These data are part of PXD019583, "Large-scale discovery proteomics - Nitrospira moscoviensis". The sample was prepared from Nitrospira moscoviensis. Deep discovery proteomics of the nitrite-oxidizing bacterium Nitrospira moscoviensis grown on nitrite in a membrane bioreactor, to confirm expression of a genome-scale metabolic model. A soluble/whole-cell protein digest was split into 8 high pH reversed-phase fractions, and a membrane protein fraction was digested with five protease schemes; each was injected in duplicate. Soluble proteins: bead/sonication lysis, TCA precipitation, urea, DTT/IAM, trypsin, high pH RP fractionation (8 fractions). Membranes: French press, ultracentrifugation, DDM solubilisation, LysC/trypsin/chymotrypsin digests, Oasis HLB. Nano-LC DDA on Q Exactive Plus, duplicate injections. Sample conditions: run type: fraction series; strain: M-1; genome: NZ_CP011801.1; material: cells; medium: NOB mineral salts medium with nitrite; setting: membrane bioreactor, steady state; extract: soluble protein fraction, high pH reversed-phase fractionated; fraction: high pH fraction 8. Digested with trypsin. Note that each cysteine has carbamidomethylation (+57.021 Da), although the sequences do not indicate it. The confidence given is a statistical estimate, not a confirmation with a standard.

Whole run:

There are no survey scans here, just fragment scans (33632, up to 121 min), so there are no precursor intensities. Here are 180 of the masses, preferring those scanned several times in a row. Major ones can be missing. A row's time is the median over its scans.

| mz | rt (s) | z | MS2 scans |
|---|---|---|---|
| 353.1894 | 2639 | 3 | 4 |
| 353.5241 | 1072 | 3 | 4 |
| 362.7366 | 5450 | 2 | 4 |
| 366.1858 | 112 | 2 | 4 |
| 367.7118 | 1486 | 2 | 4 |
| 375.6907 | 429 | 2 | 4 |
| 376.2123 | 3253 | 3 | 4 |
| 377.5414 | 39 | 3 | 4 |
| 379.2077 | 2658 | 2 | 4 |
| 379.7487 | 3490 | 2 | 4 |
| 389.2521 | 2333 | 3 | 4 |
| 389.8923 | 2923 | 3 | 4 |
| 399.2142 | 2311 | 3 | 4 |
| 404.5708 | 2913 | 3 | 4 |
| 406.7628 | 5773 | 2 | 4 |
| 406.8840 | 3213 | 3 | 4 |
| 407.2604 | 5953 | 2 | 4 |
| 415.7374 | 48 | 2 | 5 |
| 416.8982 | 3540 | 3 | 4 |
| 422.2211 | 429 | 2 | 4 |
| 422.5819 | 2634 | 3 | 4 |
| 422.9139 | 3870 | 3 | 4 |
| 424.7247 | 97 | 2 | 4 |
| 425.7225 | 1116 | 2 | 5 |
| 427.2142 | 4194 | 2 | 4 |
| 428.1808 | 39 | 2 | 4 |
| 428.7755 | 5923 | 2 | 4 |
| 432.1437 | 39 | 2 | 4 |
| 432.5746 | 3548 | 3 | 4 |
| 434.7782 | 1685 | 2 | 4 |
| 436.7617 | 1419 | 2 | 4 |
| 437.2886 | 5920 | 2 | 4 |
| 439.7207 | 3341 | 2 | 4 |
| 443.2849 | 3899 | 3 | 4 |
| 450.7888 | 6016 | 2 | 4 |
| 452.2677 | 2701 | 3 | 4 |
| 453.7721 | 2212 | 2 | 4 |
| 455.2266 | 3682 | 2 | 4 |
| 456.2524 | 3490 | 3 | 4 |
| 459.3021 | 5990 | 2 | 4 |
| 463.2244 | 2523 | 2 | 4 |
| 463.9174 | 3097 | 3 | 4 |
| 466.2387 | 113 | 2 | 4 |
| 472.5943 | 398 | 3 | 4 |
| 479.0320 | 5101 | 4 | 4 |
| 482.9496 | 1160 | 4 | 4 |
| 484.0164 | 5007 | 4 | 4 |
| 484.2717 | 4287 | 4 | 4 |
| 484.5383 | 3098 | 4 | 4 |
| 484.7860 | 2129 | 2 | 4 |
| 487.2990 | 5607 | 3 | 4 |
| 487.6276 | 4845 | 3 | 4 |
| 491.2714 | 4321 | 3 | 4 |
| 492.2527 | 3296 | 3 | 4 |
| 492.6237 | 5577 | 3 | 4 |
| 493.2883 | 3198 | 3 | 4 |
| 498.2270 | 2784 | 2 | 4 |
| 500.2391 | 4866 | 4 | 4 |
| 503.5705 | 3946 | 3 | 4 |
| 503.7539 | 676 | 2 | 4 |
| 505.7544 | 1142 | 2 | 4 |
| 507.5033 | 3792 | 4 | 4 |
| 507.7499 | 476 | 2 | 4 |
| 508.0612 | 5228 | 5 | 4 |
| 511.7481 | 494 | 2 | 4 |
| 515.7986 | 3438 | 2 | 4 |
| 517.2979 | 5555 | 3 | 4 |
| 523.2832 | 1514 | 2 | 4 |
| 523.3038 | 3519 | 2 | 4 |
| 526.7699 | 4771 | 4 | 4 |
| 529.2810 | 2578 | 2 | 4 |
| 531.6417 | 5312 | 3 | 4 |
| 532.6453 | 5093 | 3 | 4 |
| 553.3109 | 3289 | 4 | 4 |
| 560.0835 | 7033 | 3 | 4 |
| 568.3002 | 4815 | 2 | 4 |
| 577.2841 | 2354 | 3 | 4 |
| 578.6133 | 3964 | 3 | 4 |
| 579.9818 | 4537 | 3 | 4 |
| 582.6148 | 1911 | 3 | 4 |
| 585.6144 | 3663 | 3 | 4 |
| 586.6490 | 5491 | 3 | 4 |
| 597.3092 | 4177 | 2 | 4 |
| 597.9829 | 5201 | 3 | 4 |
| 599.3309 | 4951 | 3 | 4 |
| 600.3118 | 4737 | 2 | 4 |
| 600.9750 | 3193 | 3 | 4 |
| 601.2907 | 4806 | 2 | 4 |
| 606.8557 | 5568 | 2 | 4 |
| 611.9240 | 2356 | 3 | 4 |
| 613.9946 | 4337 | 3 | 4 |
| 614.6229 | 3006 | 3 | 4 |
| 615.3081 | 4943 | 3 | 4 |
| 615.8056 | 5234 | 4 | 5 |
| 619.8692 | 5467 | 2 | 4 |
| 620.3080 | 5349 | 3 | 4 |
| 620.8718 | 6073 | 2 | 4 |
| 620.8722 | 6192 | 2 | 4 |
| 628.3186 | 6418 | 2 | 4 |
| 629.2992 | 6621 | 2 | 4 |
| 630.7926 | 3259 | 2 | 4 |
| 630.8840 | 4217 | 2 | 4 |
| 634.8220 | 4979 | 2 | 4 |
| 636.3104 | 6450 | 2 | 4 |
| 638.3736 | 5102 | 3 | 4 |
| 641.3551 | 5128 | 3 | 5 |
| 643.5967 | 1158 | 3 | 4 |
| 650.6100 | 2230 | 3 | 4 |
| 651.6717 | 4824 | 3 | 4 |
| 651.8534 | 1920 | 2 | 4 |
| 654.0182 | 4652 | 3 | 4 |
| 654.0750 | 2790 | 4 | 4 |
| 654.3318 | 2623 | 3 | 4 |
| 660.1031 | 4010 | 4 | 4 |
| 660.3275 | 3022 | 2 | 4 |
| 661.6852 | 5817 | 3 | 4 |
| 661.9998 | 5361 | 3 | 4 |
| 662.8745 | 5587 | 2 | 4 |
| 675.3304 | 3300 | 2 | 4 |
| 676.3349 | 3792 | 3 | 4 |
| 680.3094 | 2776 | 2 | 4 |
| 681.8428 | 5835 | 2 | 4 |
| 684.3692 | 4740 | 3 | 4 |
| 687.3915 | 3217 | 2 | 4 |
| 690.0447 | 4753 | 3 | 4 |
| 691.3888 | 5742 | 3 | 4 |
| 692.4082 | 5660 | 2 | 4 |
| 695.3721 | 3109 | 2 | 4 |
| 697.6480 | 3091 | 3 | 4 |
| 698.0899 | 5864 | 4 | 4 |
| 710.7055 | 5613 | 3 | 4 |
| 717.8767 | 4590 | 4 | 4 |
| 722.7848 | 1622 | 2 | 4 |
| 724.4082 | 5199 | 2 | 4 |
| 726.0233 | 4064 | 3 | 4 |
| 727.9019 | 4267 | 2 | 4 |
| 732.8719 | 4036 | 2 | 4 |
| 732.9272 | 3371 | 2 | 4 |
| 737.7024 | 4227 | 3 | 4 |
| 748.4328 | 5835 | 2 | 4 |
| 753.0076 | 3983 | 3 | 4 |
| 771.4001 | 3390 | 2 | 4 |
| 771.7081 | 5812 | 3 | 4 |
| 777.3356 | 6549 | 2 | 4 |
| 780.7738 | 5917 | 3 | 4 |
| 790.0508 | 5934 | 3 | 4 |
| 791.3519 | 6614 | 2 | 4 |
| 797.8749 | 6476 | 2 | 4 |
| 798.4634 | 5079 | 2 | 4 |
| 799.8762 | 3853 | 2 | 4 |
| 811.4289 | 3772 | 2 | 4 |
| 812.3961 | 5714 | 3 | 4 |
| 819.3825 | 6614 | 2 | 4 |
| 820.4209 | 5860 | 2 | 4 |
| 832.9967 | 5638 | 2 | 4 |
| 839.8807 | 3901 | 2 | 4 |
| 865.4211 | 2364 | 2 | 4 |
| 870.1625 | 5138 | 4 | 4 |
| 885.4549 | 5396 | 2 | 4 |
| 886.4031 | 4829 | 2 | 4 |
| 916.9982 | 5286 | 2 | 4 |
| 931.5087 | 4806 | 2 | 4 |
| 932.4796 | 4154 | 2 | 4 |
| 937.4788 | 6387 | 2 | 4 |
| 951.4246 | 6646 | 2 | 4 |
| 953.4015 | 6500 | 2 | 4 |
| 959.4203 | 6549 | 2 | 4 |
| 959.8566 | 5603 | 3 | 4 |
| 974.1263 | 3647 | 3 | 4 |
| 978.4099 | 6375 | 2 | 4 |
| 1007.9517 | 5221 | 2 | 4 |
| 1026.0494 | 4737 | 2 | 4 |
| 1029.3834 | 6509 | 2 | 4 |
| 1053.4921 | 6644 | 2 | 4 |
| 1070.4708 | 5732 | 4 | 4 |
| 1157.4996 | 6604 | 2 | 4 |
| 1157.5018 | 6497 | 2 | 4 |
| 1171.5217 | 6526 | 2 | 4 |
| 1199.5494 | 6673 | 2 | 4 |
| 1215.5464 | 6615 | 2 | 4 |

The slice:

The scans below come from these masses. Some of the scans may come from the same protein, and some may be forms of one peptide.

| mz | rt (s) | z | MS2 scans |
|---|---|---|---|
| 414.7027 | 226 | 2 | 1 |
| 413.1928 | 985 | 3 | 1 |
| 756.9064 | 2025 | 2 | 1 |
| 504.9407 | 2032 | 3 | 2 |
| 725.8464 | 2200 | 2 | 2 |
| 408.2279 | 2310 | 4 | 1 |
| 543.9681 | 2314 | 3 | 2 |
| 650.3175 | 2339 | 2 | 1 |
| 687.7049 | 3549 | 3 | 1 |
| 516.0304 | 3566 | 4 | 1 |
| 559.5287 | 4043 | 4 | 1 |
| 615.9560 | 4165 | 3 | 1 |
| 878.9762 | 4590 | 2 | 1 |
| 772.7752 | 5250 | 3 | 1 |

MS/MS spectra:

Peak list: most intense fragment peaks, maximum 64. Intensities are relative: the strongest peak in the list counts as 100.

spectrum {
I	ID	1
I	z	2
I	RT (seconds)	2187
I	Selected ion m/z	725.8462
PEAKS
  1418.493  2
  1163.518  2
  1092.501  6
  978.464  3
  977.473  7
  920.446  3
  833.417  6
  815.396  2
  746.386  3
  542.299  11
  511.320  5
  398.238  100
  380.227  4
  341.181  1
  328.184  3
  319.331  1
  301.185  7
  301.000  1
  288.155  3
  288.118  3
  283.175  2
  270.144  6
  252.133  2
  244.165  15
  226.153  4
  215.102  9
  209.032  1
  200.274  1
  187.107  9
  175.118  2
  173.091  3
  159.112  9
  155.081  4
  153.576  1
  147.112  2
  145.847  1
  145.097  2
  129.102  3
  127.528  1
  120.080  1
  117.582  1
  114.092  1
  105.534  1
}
Peak identities: [(175.118, "y1"), (542.299, "y6"), (746.386, "y8"), (833.417, "y9"), (920.446, "y10"), (977.473, "y11"), (1092.501, "y12"), (1163.518, "y13"), (187.107, "b2"), (288.155, "b3"), (815.396, "y9-H2O"), (270.144, "b3-H2O"), (341.181, "b4-H2O"), (159.112, "a2"), (288.118, "int TAD"), (120.080, "F immonium")]
Rank 1: SVTADGSSGFPAAAGR (0.99)

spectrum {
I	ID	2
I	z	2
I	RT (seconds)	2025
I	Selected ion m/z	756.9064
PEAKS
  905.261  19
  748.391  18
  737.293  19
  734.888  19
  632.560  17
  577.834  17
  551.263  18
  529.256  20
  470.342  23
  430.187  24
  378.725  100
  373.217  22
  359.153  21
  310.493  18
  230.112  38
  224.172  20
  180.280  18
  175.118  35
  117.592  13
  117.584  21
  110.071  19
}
Peak identities: [(175.118, "y1"), (373.217, "y3"), (378.725, "y7^2"), (577.834, "y11^2"), (230.112, "b2"), (359.153, "b3"), (430.187, "b4"), (529.256, "b5"), (748.391, "p-NH3^2")]
Rank 1: TQEAVIDAVGRPTR (0.99)

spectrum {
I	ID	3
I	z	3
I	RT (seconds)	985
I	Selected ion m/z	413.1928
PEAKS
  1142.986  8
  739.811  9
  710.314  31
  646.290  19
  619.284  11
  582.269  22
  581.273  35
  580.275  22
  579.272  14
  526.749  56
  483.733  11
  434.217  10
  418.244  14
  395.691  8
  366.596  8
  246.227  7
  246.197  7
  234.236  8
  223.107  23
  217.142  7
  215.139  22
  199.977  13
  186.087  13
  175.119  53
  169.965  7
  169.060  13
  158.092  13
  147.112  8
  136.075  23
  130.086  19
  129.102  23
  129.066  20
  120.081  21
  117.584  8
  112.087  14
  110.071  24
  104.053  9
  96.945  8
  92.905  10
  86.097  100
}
Peak identities: [(175.119, "y1"), (580.275, "y4"), (434.217, "y6^2"), (526.749, "y8^2"), (186.087, "b2"), (582.269, "y9-NH3^2"), (169.060, "b2-NH3"), (158.092, "a2"), (104.053, "M immonium"), (112.087, "R-NH3 immonium"), (120.081, "F immonium")]
Rank 1: GQANRMEEFR (0.60); else GQSYRPDCVR (0.15)
The evidence is split between these peptides.

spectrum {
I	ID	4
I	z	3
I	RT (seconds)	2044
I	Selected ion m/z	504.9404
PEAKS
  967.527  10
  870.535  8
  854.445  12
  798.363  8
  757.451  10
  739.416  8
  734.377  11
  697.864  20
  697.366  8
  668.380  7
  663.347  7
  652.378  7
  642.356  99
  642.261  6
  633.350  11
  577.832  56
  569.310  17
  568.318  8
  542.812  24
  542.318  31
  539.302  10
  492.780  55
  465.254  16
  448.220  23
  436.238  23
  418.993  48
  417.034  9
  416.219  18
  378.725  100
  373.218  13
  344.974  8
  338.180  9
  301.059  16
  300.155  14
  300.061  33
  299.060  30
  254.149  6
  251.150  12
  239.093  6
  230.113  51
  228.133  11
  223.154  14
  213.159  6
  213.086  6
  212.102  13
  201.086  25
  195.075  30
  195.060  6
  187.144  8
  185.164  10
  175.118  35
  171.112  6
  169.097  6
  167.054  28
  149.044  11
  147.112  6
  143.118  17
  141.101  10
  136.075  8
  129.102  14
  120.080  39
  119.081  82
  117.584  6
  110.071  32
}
The same neutral mass as scan 2, in a different charge state and at about the same time. Recurring here: scan 2's b2, y1, y3, y7^2 and y11^2.
Peak identities: [(175.118, "y1"), (373.218, "y3"), (378.725, "y7^2"), (436.238, "y8^2"), (492.780, "y9^2"), (542.318, "y10^2"), (577.832, "y11^2"), (230.113, "b2"), (569.310, "y5-NH3"), (668.380, "y6-NH3"), (739.416, "y7-NH3"), (854.445, "y8-NH3"), (967.527, "y9-NH3"), (633.350, "y12-H2O^2"), (697.864, "y13-NH3^2"), (212.102, "b2-H2O"), (213.086, "b2-NH3"), (143.118, "int AV-CO"), (171.112, "int AV"), (185.164, "int VI-CO"), (201.086, "int EA"), (213.159, "int VI"), (228.133, "int AVG"), (300.155, "int EAV")]
Rank 1: TQEAVIDAVGRPTR (0.99)

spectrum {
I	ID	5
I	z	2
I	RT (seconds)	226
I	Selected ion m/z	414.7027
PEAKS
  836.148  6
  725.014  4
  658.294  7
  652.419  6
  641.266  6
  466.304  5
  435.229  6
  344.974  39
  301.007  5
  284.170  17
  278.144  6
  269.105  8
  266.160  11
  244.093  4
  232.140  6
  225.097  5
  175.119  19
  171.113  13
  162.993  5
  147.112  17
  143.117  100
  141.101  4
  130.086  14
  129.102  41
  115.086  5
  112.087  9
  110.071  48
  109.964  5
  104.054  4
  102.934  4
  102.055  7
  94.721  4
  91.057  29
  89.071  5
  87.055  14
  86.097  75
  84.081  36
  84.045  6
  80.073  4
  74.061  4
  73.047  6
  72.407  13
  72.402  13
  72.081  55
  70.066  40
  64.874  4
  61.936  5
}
Peak identities: [(147.112, "y1"), (284.170, "y2"), (658.294, "y5"), (171.113, "b2"), (129.102, "y1-H2O"), (130.086, "y1-NH3"), (266.160, "y2-H2O"), (641.266, "y5-NH3"), (143.117, "a2"), (244.093, "int NE"), (269.105, "int MH"), (84.045, "E-H2O immonium"), (84.081, "K-NH3 immonium"), (86.097, "L/I immonium"), (87.055, "N immonium"), (102.055, "E immonium"), (104.054, "M immonium"), (110.071, "H immonium")]
Rank 1: GLNEMHK (0.50)

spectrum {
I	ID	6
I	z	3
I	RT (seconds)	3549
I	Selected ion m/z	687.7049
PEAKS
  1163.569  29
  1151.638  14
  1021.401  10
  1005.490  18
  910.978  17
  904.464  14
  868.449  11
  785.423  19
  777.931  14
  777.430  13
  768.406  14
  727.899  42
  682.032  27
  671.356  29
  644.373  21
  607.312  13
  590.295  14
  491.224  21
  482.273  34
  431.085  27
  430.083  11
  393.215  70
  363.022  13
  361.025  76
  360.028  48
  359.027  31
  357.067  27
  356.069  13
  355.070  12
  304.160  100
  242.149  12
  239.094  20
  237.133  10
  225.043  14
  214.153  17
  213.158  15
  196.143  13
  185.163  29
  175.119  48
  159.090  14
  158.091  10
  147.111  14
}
Peak identities: [(175.119, "y1"), (304.160, "y2"), (785.423, "y6"), (393.215, "y6^2"), (671.356, "y12^2"), (727.899, "y13^2"), (242.149, "b2"), (607.312, "b5"), (158.091, "y1-NH3"), (491.224, "b4-NH3"), (590.295, "b5-NH3"), (214.153, "a2"), (682.032, "p-NH3^3"), (185.163, "int VI-CO"), (213.158, "int VI"), (237.133, "int HV"), (482.273, "int DPIR")]
Rank 1: QLEHVIGLTAVDPIRDER (0.90)

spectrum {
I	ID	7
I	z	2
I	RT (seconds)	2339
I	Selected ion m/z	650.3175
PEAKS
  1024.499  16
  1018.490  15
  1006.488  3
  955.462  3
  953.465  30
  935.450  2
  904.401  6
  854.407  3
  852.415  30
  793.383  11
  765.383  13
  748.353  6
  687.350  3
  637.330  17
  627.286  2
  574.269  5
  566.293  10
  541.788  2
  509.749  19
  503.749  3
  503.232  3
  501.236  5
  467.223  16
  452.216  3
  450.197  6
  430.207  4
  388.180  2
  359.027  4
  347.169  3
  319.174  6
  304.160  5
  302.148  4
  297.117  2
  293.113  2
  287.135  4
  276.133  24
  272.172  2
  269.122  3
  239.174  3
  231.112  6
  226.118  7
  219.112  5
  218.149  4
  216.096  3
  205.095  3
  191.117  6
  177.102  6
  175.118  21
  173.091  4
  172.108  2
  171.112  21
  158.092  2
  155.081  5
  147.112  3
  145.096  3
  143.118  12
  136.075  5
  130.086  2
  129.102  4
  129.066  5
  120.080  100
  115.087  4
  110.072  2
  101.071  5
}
Peak identities: [(175.118, "y1"), (304.160, "y2"), (467.223, "y3"), (566.293, "y4"), (637.330, "y5"), (765.383, "y6"), (852.415, "y7"), (953.465, "y8"), (1024.499, "y9"), (129.066, "b2"), (276.133, "b3"), (347.169, "b4"), (158.092, "y1-NH3"), (287.135, "y2-NH3"), (450.197, "y3-NH3"), (748.353, "y6-NH3"), (935.450, "y8-H2O"), (1006.488, "y9-H2O"), (503.749, "y9-H2O^2"), (430.207, "b5-H2O"), (101.071, "a2"), (319.174, "a4"), (143.118, "int AV-CO"), (145.096, "int AT-CO"), (155.081, "int AT-H2O"), (171.112, "int AV"), (173.091, "int AT"), (177.102, "int GF-CO"), (191.117, "int FA-CO"), (205.095, "int GF"), (216.096, "int SQ"), (219.112, "int FA"), (293.113, "int YE"), (388.180, "int ATSQ"), (120.080, "F immonium"), (136.075, "Y immonium")]
Rank 1: AGFATSQAVYER (0.99)

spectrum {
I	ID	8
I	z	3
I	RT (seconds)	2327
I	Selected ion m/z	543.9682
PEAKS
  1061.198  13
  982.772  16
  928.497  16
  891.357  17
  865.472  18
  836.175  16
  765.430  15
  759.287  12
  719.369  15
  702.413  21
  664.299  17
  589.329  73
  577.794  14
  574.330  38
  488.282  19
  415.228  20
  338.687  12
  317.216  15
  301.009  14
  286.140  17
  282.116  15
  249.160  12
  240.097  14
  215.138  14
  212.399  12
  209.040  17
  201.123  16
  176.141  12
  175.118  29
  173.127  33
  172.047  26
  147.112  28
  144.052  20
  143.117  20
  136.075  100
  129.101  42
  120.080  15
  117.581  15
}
Peak identities: [(147.112, "y1"), (317.216, "y3"), (488.282, "y5"), (589.329, "y6"), (702.413, "y7"), (865.472, "y8"), (765.430, "b7"), (928.497, "b8"), (129.101, "y1-H2O"), (338.687, "b6-H2O^2"), (136.075, "Y immonium")]
Rank 1: KHEVTVAYITGNGLK (0.90)

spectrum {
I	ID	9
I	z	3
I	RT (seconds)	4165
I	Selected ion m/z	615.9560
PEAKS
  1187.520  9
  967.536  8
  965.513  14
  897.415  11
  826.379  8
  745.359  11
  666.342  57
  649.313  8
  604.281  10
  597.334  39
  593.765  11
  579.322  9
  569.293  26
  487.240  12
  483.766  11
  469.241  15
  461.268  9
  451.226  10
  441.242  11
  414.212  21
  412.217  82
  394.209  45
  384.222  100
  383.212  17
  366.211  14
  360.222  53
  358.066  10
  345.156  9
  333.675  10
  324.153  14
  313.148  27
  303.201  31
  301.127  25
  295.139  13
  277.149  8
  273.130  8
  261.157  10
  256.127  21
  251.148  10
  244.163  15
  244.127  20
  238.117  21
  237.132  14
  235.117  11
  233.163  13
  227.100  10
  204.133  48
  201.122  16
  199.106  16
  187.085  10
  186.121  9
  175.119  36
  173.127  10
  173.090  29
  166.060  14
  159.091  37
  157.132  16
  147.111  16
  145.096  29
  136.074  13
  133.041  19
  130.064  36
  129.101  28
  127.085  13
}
Peak identities: [(175.119, "y1"), (383.212, "y3"), (569.293, "y4"), (666.342, "y5"), (333.675, "y5^2"), (826.379, "y6"), (897.415, "y7"), (301.127, "b2"), (414.212, "b3"), (649.313, "y5-NH3"), (745.359, "b6-H2O"), (273.130, "a2"), (345.156, "int SWA"), (133.041, "C(cam) immonium"), (136.074, "Y immonium"), (159.091, "W immonium")]
Rank 1: YHLYVSWACPWAHR (0.99)

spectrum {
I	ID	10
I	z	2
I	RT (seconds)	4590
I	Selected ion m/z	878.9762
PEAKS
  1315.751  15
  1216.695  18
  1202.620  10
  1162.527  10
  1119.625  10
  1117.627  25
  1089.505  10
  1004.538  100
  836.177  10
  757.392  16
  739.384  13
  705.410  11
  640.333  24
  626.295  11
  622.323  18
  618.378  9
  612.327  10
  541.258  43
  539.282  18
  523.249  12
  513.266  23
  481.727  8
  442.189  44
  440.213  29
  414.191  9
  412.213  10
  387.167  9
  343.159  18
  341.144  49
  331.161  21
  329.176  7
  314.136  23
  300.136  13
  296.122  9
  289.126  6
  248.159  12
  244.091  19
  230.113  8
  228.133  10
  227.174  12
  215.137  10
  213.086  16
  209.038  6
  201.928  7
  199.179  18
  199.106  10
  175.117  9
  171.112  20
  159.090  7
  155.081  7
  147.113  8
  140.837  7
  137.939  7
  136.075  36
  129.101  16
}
Peak identities: [(147.113, "y1"), (248.159, "y2"), (618.378, "y6"), (705.410, "y7"), (1004.538, "y10"), (1117.627, "y11"), (1216.695, "y12"), (1315.751, "y13"), (199.106, "b2"), (314.136, "b3"), (442.189, "b4"), (541.258, "b5"), (640.333, "b6"), (129.101, "y1-H2O"), (296.122, "b3-H2O"), (523.249, "b5-H2O"), (622.323, "b6-H2O"), (171.112, "a2"), (513.266, "a5"), (612.327, "a6"), (199.179, "int LL-CO"), (213.086, "int PD"), (215.137, "int LT"), (227.174, "int LL"), (228.133, "int QV"), (244.091, "int DQ"), (300.136, "int PMA"), (341.144, "int PDQ"), (343.159, "int DQV"), (387.167, "int PMAS"), (440.213, "int PDQV"), (539.282, "int PDQVV")]
Rank 1: TPDQVVIPMASGSLLTK (0.99)

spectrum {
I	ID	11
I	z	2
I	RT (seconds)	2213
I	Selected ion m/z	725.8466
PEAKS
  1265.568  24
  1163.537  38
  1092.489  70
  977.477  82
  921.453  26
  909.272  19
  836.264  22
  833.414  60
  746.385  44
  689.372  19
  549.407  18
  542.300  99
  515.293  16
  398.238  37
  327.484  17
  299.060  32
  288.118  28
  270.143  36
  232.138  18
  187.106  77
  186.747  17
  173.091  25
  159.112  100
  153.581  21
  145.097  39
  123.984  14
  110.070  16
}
Same precursor as scan 1 and at about the same time. Shared peaks include that scan's b2, y6, y8, y9, y11, y12 and y13.
Peak identities: [(232.138, "y2"), (542.300, "y6"), (689.372, "y7"), (746.385, "y8"), (833.414, "y9"), (977.477, "y11"), (1092.489, "y12"), (1163.537, "y13"), (187.106, "b2"), (270.143, "b3-H2O"), (159.112, "a2"), (145.097, "int TA-CO"), (173.091, "int TA"), (288.118, "int TAD")]
Rank 1: SVTADGSSGFPAAAGR (0.99)

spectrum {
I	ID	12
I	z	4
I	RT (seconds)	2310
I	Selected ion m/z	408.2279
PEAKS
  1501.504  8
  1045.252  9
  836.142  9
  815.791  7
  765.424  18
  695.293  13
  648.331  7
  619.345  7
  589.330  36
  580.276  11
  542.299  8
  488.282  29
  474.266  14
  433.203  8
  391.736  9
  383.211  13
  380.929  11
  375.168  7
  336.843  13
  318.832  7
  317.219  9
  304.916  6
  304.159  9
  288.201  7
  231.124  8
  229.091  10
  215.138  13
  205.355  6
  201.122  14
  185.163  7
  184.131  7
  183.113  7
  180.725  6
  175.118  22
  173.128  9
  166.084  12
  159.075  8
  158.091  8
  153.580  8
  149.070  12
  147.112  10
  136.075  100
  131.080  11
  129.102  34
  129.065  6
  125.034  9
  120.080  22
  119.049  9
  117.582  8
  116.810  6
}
Same neutral mass as scan 8, in a different charge state and at about the same time. The peaks in common include scan 8's b7, y1, y3, y5 and y6.
Peak identities: [(147.112, "y1"), (317.219, "y3"), (488.282, "y5"), (589.330, "y6"), (765.424, "b7"), (383.211, "b7^2"), (129.102, "y1-H2O"), (229.091, "int GNG"), (136.075, "Y immonium")]
Rank 1: KHEVTVAYITGNGLK (0.90)

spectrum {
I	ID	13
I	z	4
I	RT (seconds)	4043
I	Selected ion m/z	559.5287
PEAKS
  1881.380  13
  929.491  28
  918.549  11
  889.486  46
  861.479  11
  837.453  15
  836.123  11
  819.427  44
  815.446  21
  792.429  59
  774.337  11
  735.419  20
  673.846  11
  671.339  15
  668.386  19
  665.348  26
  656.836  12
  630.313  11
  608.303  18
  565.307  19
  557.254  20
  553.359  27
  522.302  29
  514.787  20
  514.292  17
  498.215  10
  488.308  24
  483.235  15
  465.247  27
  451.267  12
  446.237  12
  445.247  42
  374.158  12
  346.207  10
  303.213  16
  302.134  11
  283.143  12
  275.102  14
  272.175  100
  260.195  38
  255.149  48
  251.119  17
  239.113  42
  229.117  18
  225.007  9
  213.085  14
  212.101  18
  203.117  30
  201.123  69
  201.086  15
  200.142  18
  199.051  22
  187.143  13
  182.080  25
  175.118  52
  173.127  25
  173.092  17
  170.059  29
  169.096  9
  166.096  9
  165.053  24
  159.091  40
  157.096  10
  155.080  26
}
Peak identities: [(175.118, "y1"), (303.213, "y2"), (553.359, "y4"), (668.386, "y5"), (815.446, "y6"), (929.491, "y7"), (465.247, "y7^2"), (514.787, "y8^2"), (565.307, "y9^2"), (665.348, "y11^2"), (229.117, "b2"), (200.142, "y3-NH3^2"), (656.836, "y11-NH3^2"), (201.123, "a2"), (302.134, "int AET")]
Rank 1: DLYQTDGIAETVNFDHIKR (0.99)

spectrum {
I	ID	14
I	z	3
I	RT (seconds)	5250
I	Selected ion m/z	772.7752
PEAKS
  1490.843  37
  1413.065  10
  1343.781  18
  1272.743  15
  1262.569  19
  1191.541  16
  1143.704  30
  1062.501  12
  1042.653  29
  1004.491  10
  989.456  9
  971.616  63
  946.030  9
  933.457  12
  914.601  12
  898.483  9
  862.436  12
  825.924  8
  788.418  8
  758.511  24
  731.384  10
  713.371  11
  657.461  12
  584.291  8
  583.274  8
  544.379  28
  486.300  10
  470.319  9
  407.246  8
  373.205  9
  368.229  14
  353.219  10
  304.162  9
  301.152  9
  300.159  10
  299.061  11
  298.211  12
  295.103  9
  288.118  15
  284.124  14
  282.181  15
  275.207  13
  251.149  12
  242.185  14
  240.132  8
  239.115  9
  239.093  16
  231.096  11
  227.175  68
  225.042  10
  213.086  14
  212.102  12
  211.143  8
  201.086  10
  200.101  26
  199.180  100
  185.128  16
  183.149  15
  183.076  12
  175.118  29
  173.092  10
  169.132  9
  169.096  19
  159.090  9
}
Peak identities: [(275.207, "y2"), (544.379, "y5"), (657.461, "y6"), (758.511, "y7"), (914.601, "y9"), (971.616, "y10"), (1042.653, "y11"), (1143.704, "y12"), (1272.743, "y13"), (1343.781, "y14"), (1490.843, "y15"), (946.030, "y19^2"), (227.175, "b2"), (298.211, "b3"), (713.371, "b7"), (199.180, "a2"), (173.092, "int TA"), (183.076, "int AE-H2O"), (185.128, "int LA"), (200.101, "int AQ"), (201.086, "int AE"), (213.086, "int TE-H2O"), (231.096, "int TE"), (242.185, "int LK"), (288.118, "int TEG"), (301.152, "int AQT")]
Rank 1: LLAQTEGIFAETAGGVTIGVLKK (0.99)

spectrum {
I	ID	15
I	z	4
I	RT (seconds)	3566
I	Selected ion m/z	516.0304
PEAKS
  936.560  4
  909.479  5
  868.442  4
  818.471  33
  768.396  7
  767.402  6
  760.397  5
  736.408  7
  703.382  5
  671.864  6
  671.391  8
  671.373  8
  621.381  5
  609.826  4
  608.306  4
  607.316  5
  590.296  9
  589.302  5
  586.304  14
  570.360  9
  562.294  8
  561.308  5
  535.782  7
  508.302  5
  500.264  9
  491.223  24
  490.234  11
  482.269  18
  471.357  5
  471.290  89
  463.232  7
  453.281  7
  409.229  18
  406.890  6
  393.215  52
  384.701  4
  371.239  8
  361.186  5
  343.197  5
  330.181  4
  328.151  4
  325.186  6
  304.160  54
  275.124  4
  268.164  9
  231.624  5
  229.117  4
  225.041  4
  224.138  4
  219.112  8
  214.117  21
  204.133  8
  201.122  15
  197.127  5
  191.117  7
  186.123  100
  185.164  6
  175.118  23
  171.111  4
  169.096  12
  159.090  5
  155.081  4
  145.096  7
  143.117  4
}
The same neutral mass as scan 6, in a different charge state and at about the same time. Shared peaks include that scan's b5, y1, y2 and y6^2.
Peak identities: [(175.118, "y1"), (304.160, "y2"), (393.215, "y6^2"), (500.264, "y8^2"), (535.782, "y9^2"), (586.304, "y10^2"), (607.316, "b5"), (768.396, "y6-NH3"), (384.701, "y6-NH3^2"), (224.138, "b2-H2O"), (490.234, "b4-H2O"), (491.223, "b4-NH3"), (589.302, "b5-H2O"), (590.296, "b5-NH3"), (760.397, "b7-NH3"), (343.197, "a3"), (482.269, "int DPIR")]
Rank 1: QLEHVIGLTAVDPIRDER (0.90)
Probable co-eluting peptide: NVFTVPGIGK [z=2] - y2 204.133, b2 214.117, b3 361.186, y5 471.290, y6 570.360, y8 818.471

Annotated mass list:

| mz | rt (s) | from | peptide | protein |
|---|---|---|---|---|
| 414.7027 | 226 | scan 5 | GLNEMHK (only a guess) | thrC, if the peptide is right |
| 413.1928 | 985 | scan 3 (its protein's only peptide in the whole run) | GQANRMEEFR (uncertain) | Uncharacterized protein (A0A0K2GBV9), if the peptide is right (rests on one peptide) |
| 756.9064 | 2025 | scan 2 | TQEAVIDAVGRPTR | thrC |
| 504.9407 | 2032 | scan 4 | TQEAVIDAVGRPTR | thrC |
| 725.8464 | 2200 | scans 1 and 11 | SVTADGSSGFPAAAGR | yqjG |
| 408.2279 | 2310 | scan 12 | KHEVTVAYITGNGLK | thrC |
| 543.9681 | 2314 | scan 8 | KHEVTVAYITGNGLK | thrC |
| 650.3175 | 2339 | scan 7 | AGFATSQAVYER | yqjG |
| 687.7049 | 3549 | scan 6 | QLEHVIGLTAVDPIRDER | yqjG |
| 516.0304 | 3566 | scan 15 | QLEHVIGLTAVDPIRDER | yqjG |
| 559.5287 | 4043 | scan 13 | DLYQTDGIAETVNFDHIKR | yqjG |
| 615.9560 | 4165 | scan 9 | YHLYVSWACPWAHR | yqjG |
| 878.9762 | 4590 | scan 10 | TPDQVVIPMASGSLLTK | thrC |
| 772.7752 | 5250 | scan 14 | LLAQTEGIFAETAGGVTIGVLKK | thrC |

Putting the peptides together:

- Scans 1, 6, 7, 9, 11, 13 and 15: 5 peptides of S-transferase (yqjG, A0A0K2GH94). These scans cover residues 27-56, 65-82, 184-195 and 263-281 of its 314 residues.
- Scans 2, 4, 8, 10, 12 and 14: 4 peptides of Threonine synthase (thrC, A0A0K2GD70). These scans cover residues 228-244, 335-357 and 366-394 of its 416 residues. Scan 5 may belong here too.